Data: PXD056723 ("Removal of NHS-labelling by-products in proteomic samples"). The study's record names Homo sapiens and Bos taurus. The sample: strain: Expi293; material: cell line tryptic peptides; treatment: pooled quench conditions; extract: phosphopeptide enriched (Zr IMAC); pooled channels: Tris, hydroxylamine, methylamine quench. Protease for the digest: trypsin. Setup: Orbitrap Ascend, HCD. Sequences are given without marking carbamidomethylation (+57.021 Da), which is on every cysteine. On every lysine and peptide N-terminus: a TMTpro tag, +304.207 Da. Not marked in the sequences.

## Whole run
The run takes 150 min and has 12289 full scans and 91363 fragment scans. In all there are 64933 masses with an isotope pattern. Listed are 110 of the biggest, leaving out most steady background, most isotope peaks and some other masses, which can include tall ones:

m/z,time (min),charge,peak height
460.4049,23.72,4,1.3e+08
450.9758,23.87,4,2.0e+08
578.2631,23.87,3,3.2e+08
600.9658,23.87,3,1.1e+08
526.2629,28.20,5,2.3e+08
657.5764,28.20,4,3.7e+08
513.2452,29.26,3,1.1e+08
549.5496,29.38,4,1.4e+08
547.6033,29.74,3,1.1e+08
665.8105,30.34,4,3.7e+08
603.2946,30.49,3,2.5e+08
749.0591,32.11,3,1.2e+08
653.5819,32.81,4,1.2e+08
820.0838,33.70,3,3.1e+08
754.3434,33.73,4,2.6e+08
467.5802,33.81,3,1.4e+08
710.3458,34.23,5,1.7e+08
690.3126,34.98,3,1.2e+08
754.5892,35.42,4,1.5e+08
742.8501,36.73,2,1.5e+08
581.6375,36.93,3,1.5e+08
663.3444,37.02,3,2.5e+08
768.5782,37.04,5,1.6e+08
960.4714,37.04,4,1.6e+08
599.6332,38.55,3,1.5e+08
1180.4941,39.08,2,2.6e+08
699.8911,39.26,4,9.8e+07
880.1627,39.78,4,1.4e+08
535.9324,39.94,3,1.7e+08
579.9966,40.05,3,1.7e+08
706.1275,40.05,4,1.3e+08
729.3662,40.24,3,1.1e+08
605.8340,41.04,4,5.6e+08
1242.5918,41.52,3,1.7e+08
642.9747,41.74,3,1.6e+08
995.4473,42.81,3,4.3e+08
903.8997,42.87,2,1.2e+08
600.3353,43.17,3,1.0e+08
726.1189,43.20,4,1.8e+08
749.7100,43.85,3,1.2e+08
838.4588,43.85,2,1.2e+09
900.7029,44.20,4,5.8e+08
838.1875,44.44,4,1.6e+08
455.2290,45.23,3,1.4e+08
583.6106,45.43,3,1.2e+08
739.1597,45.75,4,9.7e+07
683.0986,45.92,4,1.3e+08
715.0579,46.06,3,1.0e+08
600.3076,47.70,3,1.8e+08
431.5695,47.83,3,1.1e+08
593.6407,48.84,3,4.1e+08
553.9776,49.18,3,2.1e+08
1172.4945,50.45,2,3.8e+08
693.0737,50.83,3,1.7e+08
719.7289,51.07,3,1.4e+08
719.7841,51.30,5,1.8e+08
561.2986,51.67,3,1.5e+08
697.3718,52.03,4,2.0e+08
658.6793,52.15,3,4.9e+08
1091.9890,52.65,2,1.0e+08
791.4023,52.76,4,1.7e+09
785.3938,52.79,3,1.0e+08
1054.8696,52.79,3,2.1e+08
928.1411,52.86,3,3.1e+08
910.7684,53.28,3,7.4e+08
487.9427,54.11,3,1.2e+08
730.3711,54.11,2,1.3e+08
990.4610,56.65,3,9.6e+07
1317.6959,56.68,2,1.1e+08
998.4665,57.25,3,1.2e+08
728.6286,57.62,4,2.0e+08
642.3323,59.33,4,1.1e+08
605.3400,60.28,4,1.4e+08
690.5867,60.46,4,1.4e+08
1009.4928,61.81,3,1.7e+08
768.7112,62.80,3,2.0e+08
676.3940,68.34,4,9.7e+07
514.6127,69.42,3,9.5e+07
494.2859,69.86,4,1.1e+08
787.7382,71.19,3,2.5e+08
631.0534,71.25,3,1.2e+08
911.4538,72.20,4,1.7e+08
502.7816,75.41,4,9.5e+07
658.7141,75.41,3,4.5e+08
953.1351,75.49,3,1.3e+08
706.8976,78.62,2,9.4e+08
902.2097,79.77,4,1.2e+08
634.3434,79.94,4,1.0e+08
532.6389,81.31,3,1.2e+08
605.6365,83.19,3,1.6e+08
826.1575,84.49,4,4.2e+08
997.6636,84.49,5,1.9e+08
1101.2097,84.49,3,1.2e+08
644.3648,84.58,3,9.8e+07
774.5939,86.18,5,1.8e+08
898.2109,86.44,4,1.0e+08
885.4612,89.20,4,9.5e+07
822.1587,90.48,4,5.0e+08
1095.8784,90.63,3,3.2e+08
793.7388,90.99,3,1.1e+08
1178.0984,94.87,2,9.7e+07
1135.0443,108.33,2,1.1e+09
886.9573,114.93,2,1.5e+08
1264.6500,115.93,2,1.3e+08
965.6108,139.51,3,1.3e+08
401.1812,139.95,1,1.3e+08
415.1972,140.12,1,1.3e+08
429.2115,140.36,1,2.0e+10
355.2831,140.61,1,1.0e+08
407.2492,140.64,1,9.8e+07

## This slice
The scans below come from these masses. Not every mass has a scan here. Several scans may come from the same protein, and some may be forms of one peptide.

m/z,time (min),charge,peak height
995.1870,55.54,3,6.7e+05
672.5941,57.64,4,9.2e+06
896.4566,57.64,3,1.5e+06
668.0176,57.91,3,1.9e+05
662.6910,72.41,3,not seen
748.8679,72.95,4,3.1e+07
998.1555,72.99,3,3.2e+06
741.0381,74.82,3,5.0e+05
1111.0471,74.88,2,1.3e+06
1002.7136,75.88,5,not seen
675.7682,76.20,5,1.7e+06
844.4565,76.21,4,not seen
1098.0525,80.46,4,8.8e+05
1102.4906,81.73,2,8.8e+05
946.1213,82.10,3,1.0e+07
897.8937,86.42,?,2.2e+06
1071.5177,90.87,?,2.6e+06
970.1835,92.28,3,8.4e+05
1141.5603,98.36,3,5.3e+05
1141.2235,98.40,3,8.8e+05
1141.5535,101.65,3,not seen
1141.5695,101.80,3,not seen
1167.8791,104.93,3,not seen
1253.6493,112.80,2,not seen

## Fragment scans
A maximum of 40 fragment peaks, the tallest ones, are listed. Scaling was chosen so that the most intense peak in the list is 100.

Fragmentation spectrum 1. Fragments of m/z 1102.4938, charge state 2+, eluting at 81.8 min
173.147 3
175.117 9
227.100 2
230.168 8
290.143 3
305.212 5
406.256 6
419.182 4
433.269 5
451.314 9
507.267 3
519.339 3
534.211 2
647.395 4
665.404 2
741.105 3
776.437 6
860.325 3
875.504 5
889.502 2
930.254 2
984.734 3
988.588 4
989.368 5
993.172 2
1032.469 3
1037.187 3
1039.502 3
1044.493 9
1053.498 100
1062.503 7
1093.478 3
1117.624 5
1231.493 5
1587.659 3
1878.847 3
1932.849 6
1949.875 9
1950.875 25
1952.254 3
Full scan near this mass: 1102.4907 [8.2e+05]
Sequence: TIQEVLEEQS[Phospho]EDEDR (prob. 99%)
From: DNA ligase 1 (LIG1, P18858)
Ion assignments:
- y_1, 175.117
- y_2, 290.143
- y_3, 419.182
- y_4, 534.211
- b_1, 406.256
- b_2, 519.339
- b_3, 647.395
- b_4, 776.437
- b_5, 875.504
- b_6, 988.588
- b_7, 1117.624
- y_7-98, 860.325
- y_8-98, 989.368
- y_10-98, 1231.493
- y_13-98, 1587.659
- prec-98^2, 1053.498
- prec-18^2, 1093.478
- tag ion, 305.212

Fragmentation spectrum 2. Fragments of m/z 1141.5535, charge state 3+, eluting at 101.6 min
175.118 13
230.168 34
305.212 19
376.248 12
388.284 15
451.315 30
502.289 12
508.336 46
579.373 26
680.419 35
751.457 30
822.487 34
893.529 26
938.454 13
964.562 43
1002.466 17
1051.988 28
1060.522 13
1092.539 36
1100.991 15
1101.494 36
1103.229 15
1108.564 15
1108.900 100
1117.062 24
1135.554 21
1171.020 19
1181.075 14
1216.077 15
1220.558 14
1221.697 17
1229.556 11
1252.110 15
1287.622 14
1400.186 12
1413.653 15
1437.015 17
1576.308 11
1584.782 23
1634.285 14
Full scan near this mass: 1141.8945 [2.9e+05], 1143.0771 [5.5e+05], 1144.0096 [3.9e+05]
Sequence: AISVRGDSEEAS[Phospho]GAEEEVGTVAAAATAGK selected as M+1 (prob. 65%); alternatively AISVRGDS[Phospho]EEASGAEEEVGTVAAAATAGK selected as M+1 (prob. 25%)
From: Sal-like protein 2 (SALL2, Q9Y467)
Ion assignments (best match):
- y_1, 451.315
- y_2, 508.336
- y_3, 579.373
- y_4, 680.419
- y_5, 751.457
- y_6, 822.487
- y_7, 893.529
- y_8, 964.562
- y_11, 1221.697
- b_1, 376.248
- b_7^2, 502.289
- b_18^2, 1100.991
- b_21^2, 1229.556
- b_17-98^2, 1002.466
- b_20-18^2, 1171.020
- b_21-18^2, 1220.558
- b_22-98^2, 1216.077
- b_26-17^2, 1413.653
- prec-98^3, 1108.564
- prec-17^3, 1135.554
- tag ion, 305.212
- b_18^2+i, 1101.494
- prec-98^3+i, 1108.900

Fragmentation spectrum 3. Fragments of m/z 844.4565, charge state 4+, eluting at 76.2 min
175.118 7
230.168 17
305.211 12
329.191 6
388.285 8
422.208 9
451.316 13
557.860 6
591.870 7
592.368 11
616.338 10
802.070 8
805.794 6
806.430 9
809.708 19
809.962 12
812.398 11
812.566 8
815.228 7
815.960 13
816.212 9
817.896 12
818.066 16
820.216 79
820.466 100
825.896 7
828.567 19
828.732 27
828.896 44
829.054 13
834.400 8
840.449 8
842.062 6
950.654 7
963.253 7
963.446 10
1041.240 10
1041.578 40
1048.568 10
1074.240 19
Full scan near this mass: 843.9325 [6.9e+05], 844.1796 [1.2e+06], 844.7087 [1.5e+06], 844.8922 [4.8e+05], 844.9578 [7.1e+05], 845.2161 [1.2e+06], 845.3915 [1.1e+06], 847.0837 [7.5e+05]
Sequence: AALKEWNGVVSESDS[Phospho]PVKRPGR (prob. 50%); alternatively another sequence or form (prob. 50%)
From: DNA ligase 1 (LIG1, P18858), if the peptide is right
Ion assignments:
- y_1, 175.118
- y_3, 329.191
- b_20^3, 1048.568
- y_8-98^2, 591.870

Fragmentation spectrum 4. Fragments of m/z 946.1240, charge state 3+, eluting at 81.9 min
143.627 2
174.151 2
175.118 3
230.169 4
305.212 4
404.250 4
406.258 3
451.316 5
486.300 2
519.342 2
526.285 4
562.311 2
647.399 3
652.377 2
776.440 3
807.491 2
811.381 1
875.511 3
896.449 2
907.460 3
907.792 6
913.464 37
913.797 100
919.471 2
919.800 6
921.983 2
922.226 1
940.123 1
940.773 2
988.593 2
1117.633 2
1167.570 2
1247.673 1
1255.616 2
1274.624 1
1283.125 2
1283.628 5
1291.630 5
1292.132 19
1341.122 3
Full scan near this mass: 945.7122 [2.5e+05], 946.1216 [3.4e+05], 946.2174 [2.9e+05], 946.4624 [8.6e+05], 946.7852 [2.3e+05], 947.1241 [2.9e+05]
Against scan 1, the neutral mass is about 632.38 Da heavier. Recurring here: that scan's b_1, b_2, b_3, b_4, b_5, b_6 and b_7. Shifted by that mass: that scan's y_1 to 807.491 (y_4 here).
Sequence: TIQEVLEEQS[Phospho]EDEDREAK (prob. 99%)
From: DNA ligase 1 (LIG1, P18858)
Ion assignments:
- y_1, 451.316
- y_4, 807.491
- y_4^2, 404.250
- y_6^2, 526.285
- b_1, 406.258
- b_2, 519.342
- b_3, 647.399
- b_4, 776.440
- b_5, 875.511
- b_6, 988.593
- b_7, 1117.633
- y_11-98^2, 811.381
- prec-98^3, 913.464
- prec-18^3, 940.123
- tag ion, 305.212
- prec-98^3+i, 913.797

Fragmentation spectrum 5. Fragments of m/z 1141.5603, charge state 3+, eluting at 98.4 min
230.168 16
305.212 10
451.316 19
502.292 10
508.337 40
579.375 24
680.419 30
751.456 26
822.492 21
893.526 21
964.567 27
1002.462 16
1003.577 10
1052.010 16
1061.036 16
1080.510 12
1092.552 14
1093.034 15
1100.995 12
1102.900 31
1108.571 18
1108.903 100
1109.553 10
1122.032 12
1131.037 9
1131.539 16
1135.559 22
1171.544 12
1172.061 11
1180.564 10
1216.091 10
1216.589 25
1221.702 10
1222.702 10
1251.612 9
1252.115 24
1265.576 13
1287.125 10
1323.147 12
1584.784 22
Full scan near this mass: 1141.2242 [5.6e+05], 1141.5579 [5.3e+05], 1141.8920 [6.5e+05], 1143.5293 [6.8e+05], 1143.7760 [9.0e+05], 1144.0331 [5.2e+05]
Sequence: AISVRGDSEEAS[Phospho]GAEEEVGTVAAAATAGK selected as M+1 (prob. 65%); alternatively AISVRGDS[Phospho]EEASGAEEEVGTVAAAATAGK selected as M+1 (prob. 20%)
From: Sal-like protein 2 (SALL2, Q9Y467)
Ion assignments (best match):
- y_1, 451.316
- y_2, 508.337
- y_3, 579.375
- y_4, 680.419
- y_5, 751.456
- y_6, 822.492
- y_7, 893.526
- y_8, 964.567
- y_11, 1221.702
- b_7, 1003.577
- b_7^2, 502.292
- b_18^2, 1100.995
- b_17-98^2, 1002.462
- b_18-98^2, 1052.010
- b_19-98^2, 1080.510
- b_20-98^2, 1131.037
- b_21-98^2, 1180.564
- b_22-98^2, 1216.091
- b_23-98^2, 1251.612
- b_24-98^2, 1287.125
- prec-98^3, 1108.571
- prec-17^3, 1135.559
- tag ion, 305.212
- prec-98^3+i, 1108.903
- b_20-98^2+i, 1131.539
- b_22-98^2+i, 1216.589
- y_11+i, 1222.702
- b_23-98^2+i, 1252.115

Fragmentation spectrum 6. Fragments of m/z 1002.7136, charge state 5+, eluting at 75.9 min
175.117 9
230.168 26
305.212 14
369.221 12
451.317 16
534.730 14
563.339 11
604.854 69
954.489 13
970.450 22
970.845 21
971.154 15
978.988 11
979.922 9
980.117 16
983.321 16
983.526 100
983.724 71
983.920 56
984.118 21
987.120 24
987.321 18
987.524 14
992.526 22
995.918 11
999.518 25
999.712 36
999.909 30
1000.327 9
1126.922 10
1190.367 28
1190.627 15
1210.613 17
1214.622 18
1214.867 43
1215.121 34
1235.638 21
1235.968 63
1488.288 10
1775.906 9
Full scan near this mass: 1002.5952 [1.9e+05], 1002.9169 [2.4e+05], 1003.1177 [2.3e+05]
Sequence: TSKAET[Phospho]PTESVSEPEVATKQELQEEEEQTKPPR (prob. 45%); alternatively another sequence or form (prob. 55%)
From: DNA ligase 1 (LIG1, P18858), if the peptide is right
Ion assignments:
- y_1, 175.117
- y_3, 369.221
- b_5^2, 563.339
- b_6-98^2, 604.854
- tag ion, 305.212

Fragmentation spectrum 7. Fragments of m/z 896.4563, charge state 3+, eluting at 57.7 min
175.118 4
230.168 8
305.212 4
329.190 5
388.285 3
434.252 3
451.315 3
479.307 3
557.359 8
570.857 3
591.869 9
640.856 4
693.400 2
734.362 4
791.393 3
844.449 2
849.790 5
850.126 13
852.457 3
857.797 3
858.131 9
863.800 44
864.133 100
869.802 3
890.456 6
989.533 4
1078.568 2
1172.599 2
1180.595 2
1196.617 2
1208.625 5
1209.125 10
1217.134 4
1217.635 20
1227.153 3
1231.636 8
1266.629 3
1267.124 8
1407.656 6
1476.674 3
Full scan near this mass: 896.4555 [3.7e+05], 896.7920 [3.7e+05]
Sequence: EWNGVVSESDS[Phospho]PVKRPGR (prob. 90%)
From: DNA ligase 1 (LIG1, P18858)
Ion assignments:
- y_1, 175.118
- y_3, 329.190
- y_7^2, 557.359
- y_8^2, 640.856
- b_1, 434.252
- b_4, 791.393
- b_5, 890.456
- b_6, 989.533
- b_10, 1407.656
- y_8-98^2, 591.869
- y_17-98^2, 1078.568
- b_11-98, 1476.674
- prec-98^3, 863.800
- tag ion, 305.212
- prec-98^3+i, 864.133

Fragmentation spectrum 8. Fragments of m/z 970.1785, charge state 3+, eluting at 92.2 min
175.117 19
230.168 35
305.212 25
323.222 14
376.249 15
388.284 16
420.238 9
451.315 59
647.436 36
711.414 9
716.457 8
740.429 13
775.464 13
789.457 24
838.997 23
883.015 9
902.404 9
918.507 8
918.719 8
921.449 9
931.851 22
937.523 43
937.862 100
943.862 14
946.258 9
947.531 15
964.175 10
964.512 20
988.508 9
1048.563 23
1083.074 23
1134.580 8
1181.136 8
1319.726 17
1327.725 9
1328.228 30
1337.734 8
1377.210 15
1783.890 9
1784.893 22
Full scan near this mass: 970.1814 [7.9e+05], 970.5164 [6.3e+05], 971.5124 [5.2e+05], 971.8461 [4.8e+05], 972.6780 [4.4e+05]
Sequence: AALKEWNGVVSESDS[Phospho]PVK (prob. 85%); alternatively another sequence or form (prob. 15%)
From: DNA ligase 1 (LIG1, P18858)
Ion assignments:
- y_1, 451.315
- y_3, 647.436
- b_1, 376.249
- b_7^2, 711.414
- b_9^2, 789.457
- b_10^2, 838.997
- y_4-98, 716.457
- y_6-98, 918.507
- y_8-98, 1134.580
- prec-98^3, 937.523
- prec-18^3, 964.175
- prec-17^3, 964.512
- tag ion, 305.212
- prec-98^3+i, 937.862

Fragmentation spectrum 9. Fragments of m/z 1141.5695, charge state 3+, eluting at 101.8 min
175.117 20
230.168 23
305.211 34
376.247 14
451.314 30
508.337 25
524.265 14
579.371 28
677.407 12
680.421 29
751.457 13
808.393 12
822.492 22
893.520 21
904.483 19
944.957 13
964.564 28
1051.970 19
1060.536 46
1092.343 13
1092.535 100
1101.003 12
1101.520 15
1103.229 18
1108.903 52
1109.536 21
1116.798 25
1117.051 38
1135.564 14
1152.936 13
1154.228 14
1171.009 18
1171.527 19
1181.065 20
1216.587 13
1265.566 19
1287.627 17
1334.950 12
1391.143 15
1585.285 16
Sequence: AISVRGDSEEAS[Phospho]GAEEEVGTVAAAATAGK selected as M+1 (prob. 40%); alternatively AISVRGDSEEASGAEEEVGT[Phospho]VAAAATAGK selected as M+1 (prob. 25%); alternatively AISVRGDS[Phospho]EEASGAEEEVGTVAAAATAGK selected as M+1 (prob. 15%); alternatively AIS[Phospho]VRGDSEEASGAEEEVGTVAAAATAGK selected as M+1 (prob. 10%)
From: Sal-like protein 2 (SALL2, Q9Y467)
Ion assignments (best match):
- y_1, 451.314
- y_2, 508.337
- y_3, 579.371
- y_4, 680.421
- y_5, 751.457
- y_6, 822.492
- y_7, 893.520
- y_8, 964.564
- b_1, 376.247
- b_20-18^2, 1171.009
- tag ion, 305.211

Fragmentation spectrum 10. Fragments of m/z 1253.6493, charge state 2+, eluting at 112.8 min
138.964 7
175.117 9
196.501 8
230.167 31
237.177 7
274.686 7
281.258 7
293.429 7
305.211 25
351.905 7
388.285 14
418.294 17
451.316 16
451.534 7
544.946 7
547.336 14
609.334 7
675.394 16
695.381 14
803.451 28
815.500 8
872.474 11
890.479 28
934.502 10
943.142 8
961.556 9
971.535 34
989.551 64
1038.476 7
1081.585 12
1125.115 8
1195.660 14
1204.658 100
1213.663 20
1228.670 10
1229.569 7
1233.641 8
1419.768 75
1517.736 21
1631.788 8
Sequence: LEQQSVPAAVFGS[Phospho]LKED (prob. 99%)
From: Pre-mRNA-splicing factor SYF1 (XAB2, Q9HCS7)
Ion assignments:
- y_3, 695.381
- y_11, 1517.736
- b_1, 418.294
- b_2, 547.336
- b_3, 675.394
- b_4, 803.451
- b_5, 890.479
- b_6, 989.551
- b_9, 1228.670
- y_6-98, 934.502
- y_7-98, 1081.585
- y_11-98, 1419.768
- b_5-18, 872.474
- b_6-18, 971.535
- a_6, 961.556
- prec-98^2, 1204.658
- tag ion, 305.211

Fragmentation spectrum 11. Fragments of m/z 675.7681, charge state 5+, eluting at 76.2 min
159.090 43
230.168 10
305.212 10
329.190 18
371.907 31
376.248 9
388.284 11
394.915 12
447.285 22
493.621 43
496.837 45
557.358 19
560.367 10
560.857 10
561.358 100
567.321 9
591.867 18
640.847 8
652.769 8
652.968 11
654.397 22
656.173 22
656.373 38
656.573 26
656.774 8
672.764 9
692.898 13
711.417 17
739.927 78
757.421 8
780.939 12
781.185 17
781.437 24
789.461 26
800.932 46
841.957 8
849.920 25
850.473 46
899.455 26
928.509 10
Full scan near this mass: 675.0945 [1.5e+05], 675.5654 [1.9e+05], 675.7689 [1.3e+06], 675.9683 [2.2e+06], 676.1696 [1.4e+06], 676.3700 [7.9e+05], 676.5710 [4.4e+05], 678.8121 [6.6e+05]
Against scan 8, this peptide measures about 466.29 Da heavier. Shared peaks include that scan's b_1, b_7^2 and b_9^2.
Sequence: AALKEWNGVVSESDS[Phospho]PVKRPGR (prob. 98%)
From: DNA ligase 1 (LIG1, P18858)
Ion assignments:
- y_3, 329.190
- y_7^2, 557.358
- y_7^3, 371.907
- y_12^2, 849.920
- y_13^2, 899.455
- b_1, 376.248
- b_2, 447.285
- b_3, 560.367
- b_4^2, 496.837
- b_5^2, 561.358
- b_6^2, 654.397
- b_7^2, 711.417
- b_8^2, 739.927
- b_9^2, 789.461
- y_8-98^2, 591.867
- y_10-98^2, 692.898
- y_11-98^2, 757.421
- y_12-98^2, 800.932
- y_13-98^2, 850.473
- y_15-98^2, 928.509
- prec-98^5, 656.173
- immonium W, 159.090
- tag ion, 305.212
- prec-98^5+i, 656.373
- prec-98^5+2i, 656.573
- prec-98^5+3i, 656.774

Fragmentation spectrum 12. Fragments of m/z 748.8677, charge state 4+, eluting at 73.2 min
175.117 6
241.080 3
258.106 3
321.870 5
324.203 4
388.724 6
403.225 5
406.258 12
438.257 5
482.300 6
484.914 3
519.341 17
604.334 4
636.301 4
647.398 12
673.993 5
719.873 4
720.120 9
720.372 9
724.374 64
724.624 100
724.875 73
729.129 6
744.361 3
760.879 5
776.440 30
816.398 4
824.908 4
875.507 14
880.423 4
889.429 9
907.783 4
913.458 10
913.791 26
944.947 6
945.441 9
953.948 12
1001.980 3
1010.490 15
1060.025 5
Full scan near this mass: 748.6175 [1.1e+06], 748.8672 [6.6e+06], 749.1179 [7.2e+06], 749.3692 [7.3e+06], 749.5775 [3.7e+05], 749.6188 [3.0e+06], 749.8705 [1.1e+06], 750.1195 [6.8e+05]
Relative to scan 4, this peptide measures about 156.09 Da heavier. The peaks in common include that scan's b_1, b_2, b_3, b_4 and b_5. Moved by the same mass, divided by the ion's charge: that scan's y_4^2 to 482.300 (y_5^2 here), y_6^2 to 604.334 (y_7^2 here).
Sequence: TIQEVLEEQS[Phospho]EDEDREAKR (prob. 99%)
From: DNA ligase 1 (LIG1, P18858)
Ion assignments:
- y_1, 175.117
- y_5^2, 482.300
- y_5^3, 321.870
- y_7^2, 604.334
- y_7^3, 403.225
- b_1, 406.258
- b_2, 519.341
- b_3, 647.398
- b_4, 776.440
- b_5, 875.507
- y_10-98^2, 760.879
- y_11-98^2, 824.908
- y_12-98^2, 889.429
- y_13-98^2, 953.948
- y_14-98^2, 1010.490
- y_15-98^2, 1060.025
- prec-98^4, 724.374
- prec-18^4, 744.361
- internal-QE, 258.106
- prec-98^4+i, 724.624
- prec-98^4+2i, 724.875

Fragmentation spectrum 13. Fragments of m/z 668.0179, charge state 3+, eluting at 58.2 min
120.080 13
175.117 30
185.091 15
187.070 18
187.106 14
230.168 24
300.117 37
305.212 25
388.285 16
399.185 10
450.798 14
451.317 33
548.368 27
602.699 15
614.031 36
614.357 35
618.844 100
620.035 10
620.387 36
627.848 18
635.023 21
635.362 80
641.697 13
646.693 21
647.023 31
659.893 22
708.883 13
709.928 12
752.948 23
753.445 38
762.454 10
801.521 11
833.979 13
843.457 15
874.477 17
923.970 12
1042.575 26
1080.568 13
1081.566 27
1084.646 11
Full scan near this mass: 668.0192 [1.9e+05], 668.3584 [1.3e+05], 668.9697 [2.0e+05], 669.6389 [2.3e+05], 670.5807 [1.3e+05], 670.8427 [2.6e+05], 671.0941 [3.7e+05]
Sequence: M[Oxidation]GSS[Phospho]PLEVPKPR (prob. 70%); alternatively M[Oxidation]GS[Phospho]SPLEVPKPR (prob. 20%)
From: Phosphatidylinositol-3,5-bisphosphate 3-phosphatase MTMR14 (MTMR14, Q8NCE2)
Ion assignments (best match):
- y_1, 175.117
- y_4, 801.521
- y_5^2, 450.798
- y_8^2, 620.387
- prec-98^3, 635.362
- prec-64^3, 646.693
- tag ion, 305.212
- prec-64^3+i, 647.023

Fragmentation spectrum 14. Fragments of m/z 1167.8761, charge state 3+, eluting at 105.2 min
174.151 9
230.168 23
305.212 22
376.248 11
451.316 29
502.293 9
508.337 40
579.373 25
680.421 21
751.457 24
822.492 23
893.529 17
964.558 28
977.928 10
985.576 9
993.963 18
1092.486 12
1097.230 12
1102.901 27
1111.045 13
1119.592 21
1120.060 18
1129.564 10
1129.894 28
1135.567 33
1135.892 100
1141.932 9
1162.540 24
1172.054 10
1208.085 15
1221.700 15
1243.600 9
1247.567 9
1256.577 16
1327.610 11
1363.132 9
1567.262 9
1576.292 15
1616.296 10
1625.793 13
Sequence: AISVRGDS[Phospho]EEAS[Phospho]GAEEEVGTVAAAATAGK (prob. 60%); alternatively AIS[Phospho]VRGDSEEAS[Phospho]GAEEEVGTVAAAATAGK (prob. 15%); alternatively AIS[Phospho]VRGDS[Phospho]EEASGAEEEVGTVAAAATAGK (prob. 10%)
From: Sal-like protein 2 (SALL2, Q9Y467)
Ion assignments (best match):
- y_1, 451.316
- y_2, 508.337
- y_3, 579.373
- y_4, 680.421
- y_5, 751.457
- y_6, 822.492
- y_7, 893.529
- y_8, 964.558
- y_11, 1221.700
- b_1, 376.248
- b_7^2, 502.293
- b_16-98^2, 977.928
- tag ion, 305.212

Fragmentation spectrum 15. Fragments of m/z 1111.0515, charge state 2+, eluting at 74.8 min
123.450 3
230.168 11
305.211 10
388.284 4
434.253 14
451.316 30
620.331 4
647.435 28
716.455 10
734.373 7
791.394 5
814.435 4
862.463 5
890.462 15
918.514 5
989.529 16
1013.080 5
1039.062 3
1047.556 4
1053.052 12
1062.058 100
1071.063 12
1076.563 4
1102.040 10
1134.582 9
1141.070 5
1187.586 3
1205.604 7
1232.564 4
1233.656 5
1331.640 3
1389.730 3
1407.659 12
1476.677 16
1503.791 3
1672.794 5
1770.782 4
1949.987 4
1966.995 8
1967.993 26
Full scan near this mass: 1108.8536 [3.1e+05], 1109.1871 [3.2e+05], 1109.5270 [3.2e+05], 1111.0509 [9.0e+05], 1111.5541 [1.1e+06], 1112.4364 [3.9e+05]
Compared with scan 7, the neutral mass is about 466.26 Da lighter. The peaks in common include scan 7's b_1, b_4, b_5, b_6 and b_10.
Sequence: EWNGVVSESDS[Phospho]PVK (prob. 99%)
From: DNA ligase 1 (LIG1, P18858)
Ion assignments:
- y_1, 451.316
- y_3, 647.435
- y_4, 814.435
- y_8, 1232.564
- y_9, 1331.640
- b_1, 434.253
- b_2, 620.331
- b_3, 734.373
- b_4, 791.394
- b_5, 890.462
- b_6, 989.529
- b_7, 1076.563
- b_8, 1205.604
- b_10, 1407.659
- b_13, 1770.782
- y_4-98, 716.455
- y_6-98, 918.514
- y_7-98, 1047.556
- y_8-98, 1134.582
- y_9-98, 1233.656
- y_12-98, 1503.791
- b_8-18, 1187.586
- b_11-98, 1476.677
- b_13-98, 1672.794
- a_5, 862.463
- prec-98^2, 1062.058
- prec-18^2, 1102.040
- tag ion, 305.211

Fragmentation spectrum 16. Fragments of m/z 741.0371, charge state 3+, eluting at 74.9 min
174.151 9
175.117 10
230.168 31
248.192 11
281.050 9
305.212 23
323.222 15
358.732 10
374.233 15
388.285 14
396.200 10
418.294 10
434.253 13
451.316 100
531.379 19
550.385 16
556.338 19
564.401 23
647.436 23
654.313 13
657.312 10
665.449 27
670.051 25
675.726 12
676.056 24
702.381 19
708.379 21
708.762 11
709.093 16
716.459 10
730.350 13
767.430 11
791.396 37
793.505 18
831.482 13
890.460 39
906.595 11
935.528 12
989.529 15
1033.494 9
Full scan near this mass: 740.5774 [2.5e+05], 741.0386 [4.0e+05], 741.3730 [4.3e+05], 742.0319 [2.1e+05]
Same neutral mass as scan 15, in a different charge state and at about the same time. Shared peaks include scan 15's b_1, b_4, b_5, b_6, y_1 and y_3.
Sequence: EWNGVVSESDS[Phospho]PVK (prob. 99%)
From: DNA ligase 1 (LIG1, P18858)
Ion assignments:
- y_1, 451.316
- y_2, 550.385
- y_3, 647.436
- b_1, 434.253
- b_4, 791.396
- b_5, 890.460
- b_6, 989.529
- y_4-98, 716.459
- y_4-98^2, 358.732
- y_5-98, 831.482
- y_9-18^2, 657.312
- prec-98^3, 708.379
- tag ion, 305.212

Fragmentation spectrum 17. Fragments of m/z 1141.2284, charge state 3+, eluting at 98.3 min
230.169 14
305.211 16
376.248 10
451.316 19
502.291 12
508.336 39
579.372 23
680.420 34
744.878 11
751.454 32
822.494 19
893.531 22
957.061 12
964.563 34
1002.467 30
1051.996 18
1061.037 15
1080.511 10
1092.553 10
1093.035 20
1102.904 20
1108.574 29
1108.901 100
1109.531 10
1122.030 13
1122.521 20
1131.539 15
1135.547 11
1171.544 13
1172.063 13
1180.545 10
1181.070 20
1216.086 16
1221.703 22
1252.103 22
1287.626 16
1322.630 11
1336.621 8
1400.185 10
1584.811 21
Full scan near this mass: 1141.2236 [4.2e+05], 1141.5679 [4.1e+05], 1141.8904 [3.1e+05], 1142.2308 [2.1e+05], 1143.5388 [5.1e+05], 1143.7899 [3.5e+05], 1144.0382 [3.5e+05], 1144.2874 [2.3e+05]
Sequence: AISVRGDSEEAS[Phospho]GAEEEVGTVAAAATAGK (prob. 75%); alternatively AISVRGDS[Phospho]EEASGAEEEVGTVAAAATAGK (prob. 20%)
From: Sal-like protein 2 (SALL2, Q9Y467)
Ion assignments (best match):
- y_1, 451.316
- y_2, 508.336
- y_3, 579.372
- y_4, 680.420
- y_5, 751.454
- y_6, 822.494
- y_7, 893.531
- y_8, 964.563
- y_11, 1221.703
- b_1, 376.248
- b_7^2, 502.291
- b_12-98^2, 744.878
- b_17-98^2, 1002.467
- b_18-98^2, 1051.996
- b_19-98^2, 1080.511
- b_22-98^2, 1216.086
- prec-98^3, 1108.574
- prec-17^3, 1135.547
- tag ion, 305.211
- prec-98^3+i, 1108.901

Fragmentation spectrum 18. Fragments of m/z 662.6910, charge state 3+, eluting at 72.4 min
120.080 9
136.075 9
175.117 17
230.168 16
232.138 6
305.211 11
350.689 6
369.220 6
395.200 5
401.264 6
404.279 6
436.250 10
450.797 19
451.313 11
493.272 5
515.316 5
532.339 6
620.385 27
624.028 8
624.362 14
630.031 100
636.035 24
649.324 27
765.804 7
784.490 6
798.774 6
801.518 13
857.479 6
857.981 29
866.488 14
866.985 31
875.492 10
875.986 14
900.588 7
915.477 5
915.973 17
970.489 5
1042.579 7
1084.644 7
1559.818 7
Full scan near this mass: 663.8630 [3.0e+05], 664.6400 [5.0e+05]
Sequence: MGSS[Phospho]PLEVPKPR (prob. 85%); alternatively MGS[Phospho]SPLEVPKPR (prob. 10%)
From: Phosphatidylinositol-3,5-bisphosphate 3-phosphatase MTMR14 (MTMR14, Q8NCE2)
Ion assignments (best match):
- y_1, 175.117
- y_4, 801.518
- y_4^2, 401.264
- y_5, 900.588
- y_5^2, 450.797
- y_6^2, 515.316
- y_8^2, 620.385
- b_1, 436.250
- b_2, 493.272
- y_4-17, 784.490
- b_4-98, 649.324
- prec-98^3, 630.031
- tag ion, 305.211

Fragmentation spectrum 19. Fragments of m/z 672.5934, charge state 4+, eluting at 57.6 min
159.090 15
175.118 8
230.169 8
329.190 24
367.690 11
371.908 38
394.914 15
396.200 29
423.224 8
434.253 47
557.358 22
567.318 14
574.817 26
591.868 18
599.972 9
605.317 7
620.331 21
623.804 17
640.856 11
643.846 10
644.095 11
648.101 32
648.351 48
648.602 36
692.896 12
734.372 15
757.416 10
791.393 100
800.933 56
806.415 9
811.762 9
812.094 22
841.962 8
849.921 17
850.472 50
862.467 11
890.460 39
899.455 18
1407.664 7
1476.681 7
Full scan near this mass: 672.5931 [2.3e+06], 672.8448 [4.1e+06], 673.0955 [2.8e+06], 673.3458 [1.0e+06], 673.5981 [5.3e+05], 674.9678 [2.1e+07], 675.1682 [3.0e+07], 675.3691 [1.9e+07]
The same neutral mass as scan 7, in a different charge state and at about the same time. Shared peaks include that scan's b_1, b_4, b_5, b_10, y_1, y_3, y_7^2 and y_8^2.
Sequence: EWNGVVSESDS[Phospho]PVKRPGR (prob. 99%)
From: DNA ligase 1 (LIG1, P18858)
Ion assignments:
- y_1, 175.118
- y_3, 329.190
- y_7^2, 557.358
- y_7^3, 371.908
- y_8^2, 640.856
- y_12^2, 849.921
- y_13^2, 899.455
- y_13^3, 599.972
- b_1, 434.253
- b_2, 620.331
- b_3, 734.372
- b_4, 791.393
- b_5, 890.460
- b_10, 1407.664
- y_8-98^2, 591.868
- y_10-98^2, 692.896
- y_11-98^2, 757.416
- y_12-98^2, 800.933
- y_13-98^2, 850.472
- b_11-98, 1476.681
- a_5, 862.467
- prec-98^4, 648.101
- immonium W, 159.090
- prec-98^4+i, 648.351
- prec-98^4+2i, 648.602

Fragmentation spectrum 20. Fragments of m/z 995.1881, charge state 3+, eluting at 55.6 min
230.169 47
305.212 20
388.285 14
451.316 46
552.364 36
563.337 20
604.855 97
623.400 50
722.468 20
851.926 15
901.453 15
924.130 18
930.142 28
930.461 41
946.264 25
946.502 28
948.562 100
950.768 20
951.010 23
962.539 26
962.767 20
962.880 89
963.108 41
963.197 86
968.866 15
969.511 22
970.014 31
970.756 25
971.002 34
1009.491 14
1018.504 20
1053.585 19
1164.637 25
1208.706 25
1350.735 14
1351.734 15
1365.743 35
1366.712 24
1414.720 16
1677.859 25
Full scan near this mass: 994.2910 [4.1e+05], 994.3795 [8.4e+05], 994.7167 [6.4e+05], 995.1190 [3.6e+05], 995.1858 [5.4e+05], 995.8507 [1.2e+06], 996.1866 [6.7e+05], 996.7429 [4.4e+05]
Sequence: TSKAET[Phospho]PTESVSEPEVATK (prob. 95%)
From: DNA ligase 1 (LIG1, P18858)
Ion assignments:
- y_1, 451.316
- y_2, 552.364
- y_3, 623.400
- y_4, 722.468
- y_6, 948.562
- y_8, 1164.637
- y_10, 1350.735
- b_5^2, 563.337
- b_13^2, 1018.504
- b_6-98, 1208.706
- b_6-98^2, 604.855
- b_10-18^2, 851.926
- b_11-18^2, 901.453
- b_13-98^2, 969.511
- b_13-18^2, 1009.491
- tag ion, 305.212
- b_13-98^2+i, 970.014
- y_10+i, 1351.734

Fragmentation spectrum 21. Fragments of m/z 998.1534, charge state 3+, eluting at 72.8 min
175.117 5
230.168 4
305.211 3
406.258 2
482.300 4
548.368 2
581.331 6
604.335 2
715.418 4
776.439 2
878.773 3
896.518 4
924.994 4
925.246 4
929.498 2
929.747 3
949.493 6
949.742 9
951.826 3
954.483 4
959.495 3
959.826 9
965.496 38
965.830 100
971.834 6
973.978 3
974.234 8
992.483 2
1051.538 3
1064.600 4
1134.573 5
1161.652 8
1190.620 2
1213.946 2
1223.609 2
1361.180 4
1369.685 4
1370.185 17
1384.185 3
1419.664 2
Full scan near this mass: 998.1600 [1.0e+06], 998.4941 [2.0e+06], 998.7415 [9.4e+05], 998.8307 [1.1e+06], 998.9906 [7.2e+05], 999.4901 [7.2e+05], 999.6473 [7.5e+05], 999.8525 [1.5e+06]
The same neutral mass as scan 12, at another charge and at about the same time. Recurring here: scan 12's b_1, b_4, y_1, y_5^2 and y_7^2.
Sequence: TIQEVLEEQS[Phospho]EDEDREAKR (prob. 90%)
From: DNA ligase 1 (LIG1, P18858)
Ion assignments:
- y_1, 175.117
- y_5^2, 482.300
- y_7^2, 604.335
- b_1, 406.258
- b_4, 776.439
- prec-98^3, 965.496
- prec-17^3, 992.483
- tag ion, 305.211
- prec-98^3+i, 965.830

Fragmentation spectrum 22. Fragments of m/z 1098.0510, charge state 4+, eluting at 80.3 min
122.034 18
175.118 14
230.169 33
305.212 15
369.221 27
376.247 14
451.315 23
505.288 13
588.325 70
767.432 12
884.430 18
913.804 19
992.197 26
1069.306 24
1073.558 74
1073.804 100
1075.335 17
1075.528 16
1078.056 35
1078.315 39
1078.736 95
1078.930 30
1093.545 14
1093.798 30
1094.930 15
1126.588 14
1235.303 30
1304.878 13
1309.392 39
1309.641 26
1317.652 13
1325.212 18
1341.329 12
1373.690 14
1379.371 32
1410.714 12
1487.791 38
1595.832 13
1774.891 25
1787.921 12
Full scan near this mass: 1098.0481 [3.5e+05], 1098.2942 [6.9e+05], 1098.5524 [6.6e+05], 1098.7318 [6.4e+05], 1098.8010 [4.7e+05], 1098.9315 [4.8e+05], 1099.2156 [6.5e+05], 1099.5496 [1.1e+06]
Sequence: AET[Phospho]PTESVSEPEVATKQELQEEEEQTKPPR (prob. 85%); alternatively another sequence or form (prob. 15%)
From: DNA ligase 1 (LIG1, P18858)
Ion assignments:
- y_1, 175.118
- y_3, 369.221
- y_12, 1787.921
- y_17^2, 1325.212
- y_20^2, 1487.791
- y_20^3, 992.197
- y_22^2, 1595.832
- y_27^3, 1235.303
- b_1, 376.247
- b_2, 505.288
- b_3-98, 588.325
- b_10-98, 1317.652
- prec-98^4, 1073.558
- prec-18^4, 1093.545
- prec-17^4, 1093.798
- tag ion, 305.212
- prec-98^4+i, 1073.804

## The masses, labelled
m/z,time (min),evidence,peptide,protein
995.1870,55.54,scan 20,TSKAET[Phospho]PTESVSEPEVATK,LIG1
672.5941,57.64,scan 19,EWNGVVSESDS[Phospho]PVKRPGR,LIG1
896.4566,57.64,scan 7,EWNGVVSESDS[Phospho]PVKRPGR,LIG1
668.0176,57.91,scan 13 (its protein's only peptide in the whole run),M[Oxidation]GSS[Phospho]PLEVPKPR (site uncertain),MTMR14 (rests on one peptide)
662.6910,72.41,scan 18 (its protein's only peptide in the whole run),MGSS[Phospho]PLEVPKPR (site uncertain),MTMR14 (rests on one peptide)
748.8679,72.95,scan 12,TIQEVLEEQS[Phospho]EDEDREAKR,LIG1
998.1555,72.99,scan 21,TIQEVLEEQS[Phospho]EDEDREAKR,LIG1
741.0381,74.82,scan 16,EWNGVVSESDS[Phospho]PVK,LIG1
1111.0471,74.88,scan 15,EWNGVVSESDS[Phospho]PVK,LIG1
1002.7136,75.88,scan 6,TSKAET[Phospho]PTESVSEPEVATKQELQEEEEQTKPPR (only a guess),"LIG1, if the peptide is right"
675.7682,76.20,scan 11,AALKEWNGVVSESDS[Phospho]PVKRPGR,LIG1
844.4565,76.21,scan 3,AALKEWNGVVSESDS[Phospho]PVKRPGR (uncertain),"LIG1, if the peptide is right"
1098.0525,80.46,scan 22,AET[Phospho]PTESVSEPEVATKQELQEEEEQTKPPR,LIG1
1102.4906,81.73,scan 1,TIQEVLEEQS[Phospho]EDEDR,LIG1
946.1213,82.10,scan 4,TIQEVLEEQS[Phospho]EDEDREAK,LIG1
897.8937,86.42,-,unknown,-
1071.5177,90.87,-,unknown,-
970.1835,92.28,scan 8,AALKEWNGVVSESDS[Phospho]PVK,LIG1
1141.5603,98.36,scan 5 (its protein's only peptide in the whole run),AISVRGDSEEAS[Phospho]GAEEEVGTVAAAATAGK selected as M+1 (site uncertain),SALL2 (rests on one peptide)
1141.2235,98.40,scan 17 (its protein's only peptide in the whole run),AISVRGDSEEAS[Phospho]GAEEEVGTVAAAATAGK (site uncertain),SALL2 (rests on one peptide)
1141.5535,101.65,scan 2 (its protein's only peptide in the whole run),AISVRGDSEEAS[Phospho]GAEEEVGTVAAAATAGK selected as M+1 (site uncertain),SALL2 (rests on one peptide)
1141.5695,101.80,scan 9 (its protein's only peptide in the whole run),AISVRGDSEEAS[Phospho]GAEEEVGTVAAAATAGK selected as M+1 (site uncertain),SALL2 (rests on one peptide)
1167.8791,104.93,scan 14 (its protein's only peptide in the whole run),AISVRGDS[Phospho]EEAS[Phospho]GAEEEVGTVAAAATAGK (site uncertain),SALL2 (rests on one peptide)
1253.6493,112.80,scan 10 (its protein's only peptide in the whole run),LEQQSVPAAVFGS[Phospho]LKED,XAB2 (rests on one peptide)

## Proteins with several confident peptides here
- Scans 1, 4, 7, 8, 11, 12, 15, 16, 19, 20, 21 and 22: 9 peptides of DNA ligase 1 (LIG1, P18858). These scans cover residues 37-58, 132-150 and 190-222 of its 919 residues. Scans 3 and 6 may belong here too.